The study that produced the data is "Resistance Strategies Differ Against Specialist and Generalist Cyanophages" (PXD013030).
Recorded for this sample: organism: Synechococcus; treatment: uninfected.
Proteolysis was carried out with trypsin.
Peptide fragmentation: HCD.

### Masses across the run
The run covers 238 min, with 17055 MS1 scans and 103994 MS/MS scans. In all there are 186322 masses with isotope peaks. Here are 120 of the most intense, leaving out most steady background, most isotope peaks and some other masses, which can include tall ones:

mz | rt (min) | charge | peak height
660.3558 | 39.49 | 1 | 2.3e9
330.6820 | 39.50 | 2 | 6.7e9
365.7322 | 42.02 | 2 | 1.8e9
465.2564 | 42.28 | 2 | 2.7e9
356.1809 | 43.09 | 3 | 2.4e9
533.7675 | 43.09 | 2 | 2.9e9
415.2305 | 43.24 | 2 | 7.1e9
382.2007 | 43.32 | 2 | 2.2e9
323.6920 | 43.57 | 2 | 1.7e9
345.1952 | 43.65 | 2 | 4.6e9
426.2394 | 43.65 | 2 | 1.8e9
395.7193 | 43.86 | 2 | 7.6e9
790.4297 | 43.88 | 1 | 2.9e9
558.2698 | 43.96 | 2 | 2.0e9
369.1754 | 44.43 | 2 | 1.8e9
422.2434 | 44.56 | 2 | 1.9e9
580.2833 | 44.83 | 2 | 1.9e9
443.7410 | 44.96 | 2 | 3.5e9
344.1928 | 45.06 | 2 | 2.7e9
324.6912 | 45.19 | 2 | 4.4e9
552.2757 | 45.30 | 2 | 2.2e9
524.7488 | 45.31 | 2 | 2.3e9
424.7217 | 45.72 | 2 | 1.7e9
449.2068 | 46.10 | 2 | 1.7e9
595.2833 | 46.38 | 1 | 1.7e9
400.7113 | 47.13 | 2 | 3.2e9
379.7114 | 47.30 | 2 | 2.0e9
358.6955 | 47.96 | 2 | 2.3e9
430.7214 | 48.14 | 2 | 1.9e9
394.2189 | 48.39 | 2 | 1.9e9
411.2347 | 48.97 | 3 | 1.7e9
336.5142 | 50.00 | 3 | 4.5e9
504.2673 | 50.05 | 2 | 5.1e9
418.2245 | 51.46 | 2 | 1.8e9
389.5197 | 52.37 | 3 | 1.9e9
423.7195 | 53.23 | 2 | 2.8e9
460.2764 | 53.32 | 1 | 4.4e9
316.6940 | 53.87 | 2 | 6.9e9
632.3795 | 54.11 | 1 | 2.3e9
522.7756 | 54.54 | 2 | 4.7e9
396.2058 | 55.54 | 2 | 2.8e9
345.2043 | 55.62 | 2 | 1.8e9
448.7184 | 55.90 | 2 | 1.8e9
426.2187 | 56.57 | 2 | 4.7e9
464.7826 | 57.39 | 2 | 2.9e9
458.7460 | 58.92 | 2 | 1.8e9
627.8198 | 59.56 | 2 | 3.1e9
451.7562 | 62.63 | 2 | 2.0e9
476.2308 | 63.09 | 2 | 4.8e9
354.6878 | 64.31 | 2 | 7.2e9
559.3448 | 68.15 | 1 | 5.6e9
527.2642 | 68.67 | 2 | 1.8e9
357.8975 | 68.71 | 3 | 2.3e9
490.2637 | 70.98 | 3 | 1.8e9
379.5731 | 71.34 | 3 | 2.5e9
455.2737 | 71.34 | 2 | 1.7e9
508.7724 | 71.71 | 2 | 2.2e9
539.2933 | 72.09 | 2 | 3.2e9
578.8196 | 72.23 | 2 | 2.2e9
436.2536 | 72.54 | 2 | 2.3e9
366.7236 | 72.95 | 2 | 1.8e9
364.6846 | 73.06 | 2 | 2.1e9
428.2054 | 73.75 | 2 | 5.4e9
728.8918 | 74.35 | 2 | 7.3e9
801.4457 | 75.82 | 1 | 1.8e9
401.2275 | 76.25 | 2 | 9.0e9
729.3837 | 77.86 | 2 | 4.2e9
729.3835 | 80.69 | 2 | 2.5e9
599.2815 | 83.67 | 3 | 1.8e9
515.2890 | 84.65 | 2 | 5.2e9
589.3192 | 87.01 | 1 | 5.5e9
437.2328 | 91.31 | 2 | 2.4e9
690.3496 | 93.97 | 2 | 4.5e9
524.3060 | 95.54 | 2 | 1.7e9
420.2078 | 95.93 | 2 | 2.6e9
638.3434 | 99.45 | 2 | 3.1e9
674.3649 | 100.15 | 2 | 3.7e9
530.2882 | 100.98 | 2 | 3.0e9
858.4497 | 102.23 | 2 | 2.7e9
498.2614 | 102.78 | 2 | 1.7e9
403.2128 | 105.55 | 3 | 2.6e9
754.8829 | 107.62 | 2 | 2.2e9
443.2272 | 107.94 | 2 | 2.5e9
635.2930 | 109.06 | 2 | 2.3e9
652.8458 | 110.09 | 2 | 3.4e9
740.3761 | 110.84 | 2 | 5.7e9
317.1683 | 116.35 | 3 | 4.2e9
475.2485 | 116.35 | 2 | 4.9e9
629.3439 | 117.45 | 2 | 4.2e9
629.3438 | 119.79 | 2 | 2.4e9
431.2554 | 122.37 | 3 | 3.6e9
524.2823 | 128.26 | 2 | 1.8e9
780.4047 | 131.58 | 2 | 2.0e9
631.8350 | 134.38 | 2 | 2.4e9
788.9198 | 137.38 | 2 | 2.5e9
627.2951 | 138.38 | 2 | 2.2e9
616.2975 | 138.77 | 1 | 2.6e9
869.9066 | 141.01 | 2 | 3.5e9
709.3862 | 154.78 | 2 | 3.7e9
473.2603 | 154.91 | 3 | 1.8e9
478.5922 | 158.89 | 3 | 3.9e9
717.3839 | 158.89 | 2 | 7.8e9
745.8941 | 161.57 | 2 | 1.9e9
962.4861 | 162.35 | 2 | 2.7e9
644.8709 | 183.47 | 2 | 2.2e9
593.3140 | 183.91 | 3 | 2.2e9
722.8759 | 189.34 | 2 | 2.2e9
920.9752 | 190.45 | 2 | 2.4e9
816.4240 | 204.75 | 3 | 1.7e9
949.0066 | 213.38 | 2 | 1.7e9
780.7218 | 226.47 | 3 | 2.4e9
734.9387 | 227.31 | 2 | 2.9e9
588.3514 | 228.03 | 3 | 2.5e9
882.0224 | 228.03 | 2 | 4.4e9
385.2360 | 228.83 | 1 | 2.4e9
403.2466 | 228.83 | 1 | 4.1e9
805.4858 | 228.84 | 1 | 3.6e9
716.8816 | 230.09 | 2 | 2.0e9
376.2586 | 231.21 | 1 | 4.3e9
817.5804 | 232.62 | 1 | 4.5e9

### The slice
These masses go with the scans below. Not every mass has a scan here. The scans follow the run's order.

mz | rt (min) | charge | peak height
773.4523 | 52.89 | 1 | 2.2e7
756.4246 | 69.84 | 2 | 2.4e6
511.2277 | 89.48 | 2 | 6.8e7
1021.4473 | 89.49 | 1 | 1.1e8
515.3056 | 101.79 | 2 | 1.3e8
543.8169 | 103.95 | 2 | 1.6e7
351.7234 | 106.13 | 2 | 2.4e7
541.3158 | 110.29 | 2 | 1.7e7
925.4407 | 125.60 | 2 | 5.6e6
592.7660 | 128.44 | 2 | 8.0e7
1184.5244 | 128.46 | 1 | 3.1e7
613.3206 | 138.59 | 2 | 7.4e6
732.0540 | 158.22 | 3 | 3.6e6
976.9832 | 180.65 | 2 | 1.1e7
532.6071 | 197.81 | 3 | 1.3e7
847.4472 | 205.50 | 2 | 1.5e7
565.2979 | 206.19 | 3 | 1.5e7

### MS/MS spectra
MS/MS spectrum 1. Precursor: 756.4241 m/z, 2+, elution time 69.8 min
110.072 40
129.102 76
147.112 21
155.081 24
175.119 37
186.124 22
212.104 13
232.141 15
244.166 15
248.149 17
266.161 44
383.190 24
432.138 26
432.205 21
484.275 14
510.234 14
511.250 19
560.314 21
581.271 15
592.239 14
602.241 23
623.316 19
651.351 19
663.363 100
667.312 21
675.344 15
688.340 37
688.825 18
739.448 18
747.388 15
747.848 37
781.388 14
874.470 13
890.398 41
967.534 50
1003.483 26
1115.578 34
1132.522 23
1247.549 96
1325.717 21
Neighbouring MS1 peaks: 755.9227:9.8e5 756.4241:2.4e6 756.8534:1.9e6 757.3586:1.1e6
Peaks accounted for: [(147.112, "y1 +K"), (383.190, "y7^2"), (1115.578, "y10 +PRP"), (1325.717, "y12 +PI"), (663.363, "y12^2"), (186.124, "b2 +GK"), (129.102, "y1-18")]
Match: GKPIPRPGTPESFK selected as M+1, 65%

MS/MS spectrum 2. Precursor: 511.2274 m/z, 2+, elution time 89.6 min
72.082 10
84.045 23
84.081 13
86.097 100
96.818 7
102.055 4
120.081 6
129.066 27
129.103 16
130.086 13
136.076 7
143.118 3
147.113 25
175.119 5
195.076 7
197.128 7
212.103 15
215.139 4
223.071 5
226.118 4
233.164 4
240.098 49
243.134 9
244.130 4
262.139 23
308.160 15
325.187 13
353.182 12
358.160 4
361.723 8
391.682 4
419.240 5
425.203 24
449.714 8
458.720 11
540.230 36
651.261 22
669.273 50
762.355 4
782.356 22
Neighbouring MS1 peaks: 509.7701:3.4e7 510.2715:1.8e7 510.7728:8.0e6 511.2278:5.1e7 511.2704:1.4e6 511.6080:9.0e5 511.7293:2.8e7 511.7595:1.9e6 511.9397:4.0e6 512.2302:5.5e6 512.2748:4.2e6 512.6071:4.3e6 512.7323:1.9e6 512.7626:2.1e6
Peaks accounted for: [(147.113, "y1 +K"), (262.139, "y2 +D"), (425.203, "y3 +Y"), (540.230, "y4 +D"), (669.273, "y5 +E"), (782.356, "y6 +I"), (391.682, "y6^2"), (240.098, "b2 +[Gln->pyro-Glu]-QQ"), (353.182, "b3 +I"), (129.103, "y1-18"), (130.086, "y1-17"), (244.130, "y2-18"), (651.261, "y5-18"), (223.071, "b2-17"), (84.045, "a1"), (212.103, "a2"), (325.187, "a3"), (215.139, "IE-28 internal"), (243.134, "IE internal"), (358.160, "IED internal"), (84.081, "imm. K-17"), (86.097, "imm. L/I"), (102.055, "imm. E"), (136.076, "imm. Y")]
Match: [Gln->pyro-Glu]-QQIEDYDK, 99%

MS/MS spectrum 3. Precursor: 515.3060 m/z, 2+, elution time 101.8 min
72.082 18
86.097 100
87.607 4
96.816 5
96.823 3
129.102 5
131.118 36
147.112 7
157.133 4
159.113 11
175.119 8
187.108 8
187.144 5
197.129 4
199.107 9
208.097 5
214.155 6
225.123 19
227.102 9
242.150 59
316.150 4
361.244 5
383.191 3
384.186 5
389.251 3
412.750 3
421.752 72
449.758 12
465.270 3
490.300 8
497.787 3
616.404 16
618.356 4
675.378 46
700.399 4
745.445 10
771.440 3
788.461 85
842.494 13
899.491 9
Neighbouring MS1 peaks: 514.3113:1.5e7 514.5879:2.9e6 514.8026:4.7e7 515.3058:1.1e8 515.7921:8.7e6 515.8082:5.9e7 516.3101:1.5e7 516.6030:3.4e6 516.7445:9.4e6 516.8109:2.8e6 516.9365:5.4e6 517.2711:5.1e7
Peaks accounted for: [(175.119, "y1 +R"), (389.251, "y3 +LT"), (490.300, "y4 +T"), (618.356, "y5 +Q"), (675.378, "y6 +G"), (788.461, "y7 +L"), (242.150, "b2 +LQ"), (771.440, "y7-17"), (899.491, "y8-17"), (449.758, "y8-18^2"), (225.123, "b2-17"), (214.155, "a2"), (86.097, "imm. L/I")]
Match: LQLGQTLTR, 99%
Apparently also in the isolation window: VSPEGVVTLK/2 at m/z 514.80, with y1 147.112, b2 187.108, y3 361.244, y6 616.404, y7 745.445, y8 842.494

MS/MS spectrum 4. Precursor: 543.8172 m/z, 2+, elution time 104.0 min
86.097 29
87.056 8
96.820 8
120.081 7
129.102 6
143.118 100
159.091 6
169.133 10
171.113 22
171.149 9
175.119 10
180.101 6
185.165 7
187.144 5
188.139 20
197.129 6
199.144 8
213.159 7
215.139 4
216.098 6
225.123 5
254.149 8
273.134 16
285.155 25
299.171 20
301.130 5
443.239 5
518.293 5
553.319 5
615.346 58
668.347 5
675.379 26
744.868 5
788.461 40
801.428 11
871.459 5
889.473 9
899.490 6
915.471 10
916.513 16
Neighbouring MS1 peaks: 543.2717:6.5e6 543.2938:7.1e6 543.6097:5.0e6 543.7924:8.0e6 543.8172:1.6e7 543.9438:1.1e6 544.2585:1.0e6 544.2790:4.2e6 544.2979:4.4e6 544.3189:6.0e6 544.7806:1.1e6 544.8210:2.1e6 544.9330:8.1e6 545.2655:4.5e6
Compared with scan 3, the neutral mass is about 57.02 Da heavier. The peaks in common include scan 3's y1, y6 and y7. Shifted by that mass: that scan's b2 to 299.171.
Peaks accounted for: [(175.119, "y1 +R"), (675.379, "y6"), (788.461, "y7 +L"), (916.513, "y8 +Q"), (171.113, "b1 +[Carbamidomethyl]-L"), (299.171, "b2 +Q"), (899.490, "y8-17"), (143.118, "a1"), (187.144, "TL-28 internal"), (197.129, "TL-18 internal"), (215.139, "TL internal"), (86.097, "imm. L/I")]
Match: [Carbamidomethyl]-LQLGQTLTR, 90%

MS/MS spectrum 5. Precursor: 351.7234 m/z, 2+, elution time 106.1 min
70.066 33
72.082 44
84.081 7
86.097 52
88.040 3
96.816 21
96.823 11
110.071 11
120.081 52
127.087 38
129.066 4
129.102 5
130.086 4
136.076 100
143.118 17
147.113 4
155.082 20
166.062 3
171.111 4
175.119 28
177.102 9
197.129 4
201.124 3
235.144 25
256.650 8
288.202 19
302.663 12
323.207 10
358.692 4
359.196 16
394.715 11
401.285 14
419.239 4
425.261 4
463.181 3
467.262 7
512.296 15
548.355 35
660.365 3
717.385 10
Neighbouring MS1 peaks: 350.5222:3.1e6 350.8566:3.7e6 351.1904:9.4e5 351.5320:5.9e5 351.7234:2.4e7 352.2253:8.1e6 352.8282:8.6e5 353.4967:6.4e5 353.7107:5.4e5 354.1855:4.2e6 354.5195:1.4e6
Peaks accounted for: nothing assigned
Match: no reliable match

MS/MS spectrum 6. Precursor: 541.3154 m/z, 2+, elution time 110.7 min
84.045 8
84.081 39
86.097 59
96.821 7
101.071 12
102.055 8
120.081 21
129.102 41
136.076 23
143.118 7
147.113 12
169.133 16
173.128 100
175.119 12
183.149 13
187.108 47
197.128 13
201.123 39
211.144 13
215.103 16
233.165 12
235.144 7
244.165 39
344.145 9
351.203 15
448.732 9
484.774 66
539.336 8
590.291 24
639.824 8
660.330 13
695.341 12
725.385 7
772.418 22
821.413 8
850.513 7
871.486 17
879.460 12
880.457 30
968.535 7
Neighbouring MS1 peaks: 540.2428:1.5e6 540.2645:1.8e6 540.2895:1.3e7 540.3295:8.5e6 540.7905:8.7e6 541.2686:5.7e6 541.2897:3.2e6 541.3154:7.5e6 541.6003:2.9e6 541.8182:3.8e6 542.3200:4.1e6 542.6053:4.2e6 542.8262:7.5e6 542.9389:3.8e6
Peaks accounted for: [(147.113, "y1 +K"), (244.165, "y2 +P"), (772.418, "y7"), (871.486, "y8 +V"), (968.535, "y9 +P"), (484.774, "y9^2"), (211.144, "b2 +LP"), (725.385, "b7"), (129.102, "y1-18"), (183.149, "a2"), (84.081, "imm. K-17"), (86.097, "imm. L/I")]
Match: LPVNDSVLPK, 99%

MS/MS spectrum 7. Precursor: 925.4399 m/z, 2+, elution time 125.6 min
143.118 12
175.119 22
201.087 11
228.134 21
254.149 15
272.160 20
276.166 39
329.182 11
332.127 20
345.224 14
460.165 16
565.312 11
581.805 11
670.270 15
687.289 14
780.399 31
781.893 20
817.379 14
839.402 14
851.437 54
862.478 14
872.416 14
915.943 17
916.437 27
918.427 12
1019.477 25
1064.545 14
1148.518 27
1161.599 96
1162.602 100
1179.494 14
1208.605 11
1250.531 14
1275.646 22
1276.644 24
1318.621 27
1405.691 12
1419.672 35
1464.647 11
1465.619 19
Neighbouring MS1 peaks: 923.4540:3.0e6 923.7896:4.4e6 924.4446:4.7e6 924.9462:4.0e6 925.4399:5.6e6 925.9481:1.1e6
Peaks accounted for: [(175.119, "y1 +R"), (817.379, "y7"), (918.427, "y8 +T"), (1019.477, "y9 +T"), (1148.518, "y10 +E"), (1318.621, "y12 +GL"), (1419.672, "y13 +T"), (201.087, "b2 +EA"), (332.127, "b3 +M"), (254.149, "TGL-18 internal"), (272.160, "TGL internal")]
Match: EAMVTGLETTAEADQQR, 90%

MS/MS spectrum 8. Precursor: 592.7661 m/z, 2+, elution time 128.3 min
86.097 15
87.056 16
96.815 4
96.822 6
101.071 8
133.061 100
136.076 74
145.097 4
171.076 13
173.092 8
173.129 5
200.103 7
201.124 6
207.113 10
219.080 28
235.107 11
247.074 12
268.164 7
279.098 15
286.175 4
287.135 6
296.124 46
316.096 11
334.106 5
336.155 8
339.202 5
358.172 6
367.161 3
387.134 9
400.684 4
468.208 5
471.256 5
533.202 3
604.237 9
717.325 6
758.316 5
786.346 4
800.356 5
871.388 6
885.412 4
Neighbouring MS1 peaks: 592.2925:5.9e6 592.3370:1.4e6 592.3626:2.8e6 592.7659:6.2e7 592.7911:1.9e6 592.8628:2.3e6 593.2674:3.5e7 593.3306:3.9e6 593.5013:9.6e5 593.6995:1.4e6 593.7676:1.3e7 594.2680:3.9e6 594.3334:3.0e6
Peaks accounted for: [(133.061, "y1 +N"), (296.124, "y2 +Y"), (367.161, "y3 +A"), (468.208, "y4 +T"), (247.074, "b2 +DM"), (334.106, "b3 +S"), (533.202, "b5 +AQ"), (604.237, "b6 +A"), (717.325, "b7 +L"), (279.098, "y2-17"), (316.096, "b3-18"), (387.134, "b4-18"), (800.356, "b8-18"), (219.080, "a2"), (145.097, "TA-28 internal"), (173.092, "TA internal"), (200.103, "AQ internal"), (207.113, "AY-28 internal"), (235.107, "AY internal"), (268.164, "ALT-18 internal"), (286.175, "ALT internal"), (287.135, "SAQ internal"), (336.155, "TAY internal"), (358.172, "SAQA internal"), (86.097, "imm. L/I"), (87.056, "imm. N"), (101.071, "imm. Q"), (136.076, "imm. Y")]
Match: DMSAQALTAYN, 99%

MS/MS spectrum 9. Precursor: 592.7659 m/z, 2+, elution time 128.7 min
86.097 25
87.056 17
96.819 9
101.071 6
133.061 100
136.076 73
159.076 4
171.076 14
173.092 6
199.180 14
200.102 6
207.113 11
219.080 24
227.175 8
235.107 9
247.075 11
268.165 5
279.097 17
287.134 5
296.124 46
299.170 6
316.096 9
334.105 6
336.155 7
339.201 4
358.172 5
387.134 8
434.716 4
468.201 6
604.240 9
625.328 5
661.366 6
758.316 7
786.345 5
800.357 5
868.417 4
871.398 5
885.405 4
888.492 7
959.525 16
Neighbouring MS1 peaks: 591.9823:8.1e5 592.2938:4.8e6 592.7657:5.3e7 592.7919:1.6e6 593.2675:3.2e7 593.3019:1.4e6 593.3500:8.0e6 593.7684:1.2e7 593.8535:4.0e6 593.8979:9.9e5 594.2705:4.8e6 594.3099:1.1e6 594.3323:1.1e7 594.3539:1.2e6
The same precursor as scan 8 and at about the same time. The peaks in common include that scan's b2, b3, b6, y1 and y2.
Peaks accounted for: [(133.061, "y1 +N"), (296.124, "y2 +Y"), (247.075, "b2 +DM"), (334.105, "b3 +S"), (604.240, "b6 +AQA"), (279.097, "y2-17"), (316.096, "b3-18"), (387.134, "b4-18"), (800.357, "b8-18"), (871.398, "b9-18"), (219.080, "a2"), (159.076, "SA internal"), (173.092, "TA internal"), (200.102, "AQ internal"), (207.113, "AY-28 internal"), (235.107, "AY internal"), (287.134, "SAQ internal"), (336.155, "TAY internal"), (358.172, "SAQA internal"), (86.097, "imm. L/I"), (87.056, "imm. N"), (101.071, "imm. Q"), (136.076, "imm. Y")]
Match: DMSAQALTAYN, 99%

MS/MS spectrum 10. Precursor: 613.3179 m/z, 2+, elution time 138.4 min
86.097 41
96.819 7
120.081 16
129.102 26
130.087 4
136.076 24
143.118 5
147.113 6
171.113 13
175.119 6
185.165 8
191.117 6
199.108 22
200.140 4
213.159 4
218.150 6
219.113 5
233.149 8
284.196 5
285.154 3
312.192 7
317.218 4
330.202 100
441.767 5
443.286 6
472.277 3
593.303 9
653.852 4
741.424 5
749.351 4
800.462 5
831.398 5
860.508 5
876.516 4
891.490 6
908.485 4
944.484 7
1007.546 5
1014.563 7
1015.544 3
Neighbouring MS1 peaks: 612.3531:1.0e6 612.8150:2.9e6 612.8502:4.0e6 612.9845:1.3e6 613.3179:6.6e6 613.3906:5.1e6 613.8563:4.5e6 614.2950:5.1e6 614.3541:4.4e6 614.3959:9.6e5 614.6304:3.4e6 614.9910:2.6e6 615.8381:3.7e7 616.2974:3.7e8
Peaks accounted for: [(171.113, "b2 +IG"), (831.398, "b7"), (944.484, "b8 +L"), (143.118, "a2"), (86.097, "imm. L/I"), (136.076, "imm. Y")]
Match: IGYPREDLYV selected as M+1, 40%

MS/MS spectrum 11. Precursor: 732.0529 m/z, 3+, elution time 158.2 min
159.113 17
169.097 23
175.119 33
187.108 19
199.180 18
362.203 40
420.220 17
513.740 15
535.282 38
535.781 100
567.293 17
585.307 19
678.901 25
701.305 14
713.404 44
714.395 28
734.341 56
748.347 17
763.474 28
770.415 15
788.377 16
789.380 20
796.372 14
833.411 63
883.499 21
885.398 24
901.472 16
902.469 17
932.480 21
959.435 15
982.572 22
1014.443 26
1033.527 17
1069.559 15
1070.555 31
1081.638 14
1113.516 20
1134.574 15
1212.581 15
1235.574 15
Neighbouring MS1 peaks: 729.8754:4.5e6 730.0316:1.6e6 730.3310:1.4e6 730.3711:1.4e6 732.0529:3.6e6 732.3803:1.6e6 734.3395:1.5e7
Peaks accounted for: [(175.119, "y1 +R"), (748.347, "y6"), (885.398, "y7 +H"), (1014.443, "y8 +E"), (1113.516, "y9 +V"), (1212.581, "y10 +V"), (770.415, "b7"), (883.499, "b8 +L"), (982.572, "b9 +V"), (1081.638, "b10 +V")]
Match: LRDLGNTLVVVEHDEDTIR, 90%

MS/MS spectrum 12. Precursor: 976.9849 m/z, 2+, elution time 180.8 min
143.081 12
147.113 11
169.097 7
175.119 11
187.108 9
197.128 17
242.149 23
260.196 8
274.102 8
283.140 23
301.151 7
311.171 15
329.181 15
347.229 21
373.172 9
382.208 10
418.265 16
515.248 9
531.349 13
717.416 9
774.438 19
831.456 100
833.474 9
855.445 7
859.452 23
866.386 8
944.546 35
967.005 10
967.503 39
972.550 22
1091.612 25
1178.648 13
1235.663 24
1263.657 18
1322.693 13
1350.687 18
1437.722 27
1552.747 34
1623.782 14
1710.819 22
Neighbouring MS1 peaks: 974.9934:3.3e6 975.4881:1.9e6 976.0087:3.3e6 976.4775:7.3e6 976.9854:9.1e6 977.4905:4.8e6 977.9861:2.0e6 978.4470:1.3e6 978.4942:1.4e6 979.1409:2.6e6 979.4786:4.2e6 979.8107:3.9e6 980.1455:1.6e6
Peaks accounted for: nothing assigned
Match: no reliable match

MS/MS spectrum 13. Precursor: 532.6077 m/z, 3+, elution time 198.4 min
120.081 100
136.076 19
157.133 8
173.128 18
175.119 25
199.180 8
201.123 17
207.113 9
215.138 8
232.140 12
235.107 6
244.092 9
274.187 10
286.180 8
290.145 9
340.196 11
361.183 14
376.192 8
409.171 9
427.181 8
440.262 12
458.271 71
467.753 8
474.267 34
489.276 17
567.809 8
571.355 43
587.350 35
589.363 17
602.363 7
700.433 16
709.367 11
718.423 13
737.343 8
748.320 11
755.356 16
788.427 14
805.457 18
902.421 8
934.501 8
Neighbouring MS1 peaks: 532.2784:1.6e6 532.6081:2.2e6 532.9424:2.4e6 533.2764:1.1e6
Peaks accounted for: [(175.119, "y1 +R"), (232.140, "y2 +G"), (361.183, "y3 +E"), (474.267, "y4 +L"), (587.350, "y5 +I"), (700.433, "y6 +L"), (120.081, "imm. F"), (136.076, "imm. Y")]
Match: YQGLGN[Deamidated]DFLILEGR, 60% or YQ[Deamidated]GLGNDFLILEGR, 25% or YQGLGNDFLILEGR selected as M+1, 5%
The 1 Da shift has two readings: isotope or deamidation.

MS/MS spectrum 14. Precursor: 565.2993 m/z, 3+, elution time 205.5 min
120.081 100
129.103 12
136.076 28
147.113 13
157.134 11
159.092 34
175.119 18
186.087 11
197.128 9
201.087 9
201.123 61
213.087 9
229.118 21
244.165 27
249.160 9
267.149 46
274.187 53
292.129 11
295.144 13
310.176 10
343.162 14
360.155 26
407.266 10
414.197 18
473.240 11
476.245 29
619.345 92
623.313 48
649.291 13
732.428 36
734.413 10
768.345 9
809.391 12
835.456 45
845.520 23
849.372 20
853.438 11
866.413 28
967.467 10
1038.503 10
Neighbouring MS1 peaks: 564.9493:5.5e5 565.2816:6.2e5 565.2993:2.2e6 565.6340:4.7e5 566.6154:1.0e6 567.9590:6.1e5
Peaks accounted for: [(147.113, "y1 +K"), (407.266, "y3 +FL"), (619.345, "y5 +PD"), (310.176, "y5^2"), (732.428, "y6 +L"), (845.520, "y7 +I"), (292.129, "b2 +YQ"), (649.291, "b7"), (849.372, "b9 +AE"), (129.103, "y1-18"), (360.155, "PDF internal"), (473.240, "LPDF internal"), (120.081, "imm. F"), (136.076, "imm. Y")]
Match: YQAGASAAEILPDFLK, 90%
Apparently also in the isolation window: DLNAIQATGWFSDVR/3 at m/z 564.95, with y1 175.119, b2 229.118, y2 274.187, b3 343.162, b4 414.197, y4 476.245, y5 623.313, y6 809.391, y7 866.413, y8 967.467, y9 1038.503

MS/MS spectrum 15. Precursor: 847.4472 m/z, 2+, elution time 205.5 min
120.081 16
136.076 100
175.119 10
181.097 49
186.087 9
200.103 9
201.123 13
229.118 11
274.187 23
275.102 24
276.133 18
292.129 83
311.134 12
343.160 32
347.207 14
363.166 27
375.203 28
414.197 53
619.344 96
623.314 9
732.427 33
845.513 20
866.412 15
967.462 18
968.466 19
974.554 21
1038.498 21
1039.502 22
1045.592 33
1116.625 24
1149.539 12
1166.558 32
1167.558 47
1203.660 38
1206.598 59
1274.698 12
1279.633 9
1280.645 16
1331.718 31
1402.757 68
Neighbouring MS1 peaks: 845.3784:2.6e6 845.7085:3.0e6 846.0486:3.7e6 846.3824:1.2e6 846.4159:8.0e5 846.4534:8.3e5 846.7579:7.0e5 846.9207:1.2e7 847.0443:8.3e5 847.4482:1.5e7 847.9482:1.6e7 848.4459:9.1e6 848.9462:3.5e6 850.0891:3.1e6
The same neutral mass as scan 14, in a different charge state and at about the same time. Recurring here: that scan's b2, y5, y6 and y7.
Peaks accounted for: [(619.344, "y5"), (732.427, "y6 +L"), (845.513, "y7 +I"), (974.554, "y8 +E"), (1045.592, "y9 +A"), (1116.625, "y10 +A"), (1203.660, "y11 +S"), (1274.698, "y12 +A"), (1331.718, "y13 +G"), (1402.757, "y14 +A"), (292.129, "b2 +YQ"), (363.166, "b3 +A"), (275.102, "b2-17"), (200.103, "QA internal"), (120.081, "imm. F"), (136.076, "imm. Y")]
Match: YQAGASAAEILPDFLK, 99%
Apparently also in the isolation window: DLNAIQATGWFSDVR/2 at m/z 846.92, with y1 175.119, b2 229.118, y2 274.187, b3 343.160, b4 414.197, y5 623.314, y7 866.412, y8 967.462, y9 1038.498, y10 1166.558, y11 1279.633

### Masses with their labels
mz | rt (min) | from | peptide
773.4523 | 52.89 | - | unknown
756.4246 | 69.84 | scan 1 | GKPIPRPGTPESFK selected as M+1 (uncertain)
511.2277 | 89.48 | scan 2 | [Gln->pyro-Glu]-QQIEDYDK
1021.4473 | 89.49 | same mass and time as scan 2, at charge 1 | [Gln->pyro-Glu]-QQIEDYDK
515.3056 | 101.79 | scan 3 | LQLGQTLTR
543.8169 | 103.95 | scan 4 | [Carbamidomethyl]-LQLGQTLTR
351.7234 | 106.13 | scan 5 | unknown
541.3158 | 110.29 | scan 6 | LPVNDSVLPK
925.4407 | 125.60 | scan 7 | EAMVTGLETTAEADQQR
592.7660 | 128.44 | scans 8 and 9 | DMSAQALTAYN
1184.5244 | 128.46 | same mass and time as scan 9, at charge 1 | DMSAQALTAYN
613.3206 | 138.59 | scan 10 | IGYPREDLYV selected as M+1 (only a guess)
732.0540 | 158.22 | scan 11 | LRDLGNTLVVVEHDEDTIR
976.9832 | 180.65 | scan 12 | unknown
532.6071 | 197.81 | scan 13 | YQGLGN[Deamidated]DFLILEGR (uncertain)
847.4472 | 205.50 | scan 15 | YQAGASAAEILPDFLK
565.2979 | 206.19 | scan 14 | YQAGASAAEILPDFLK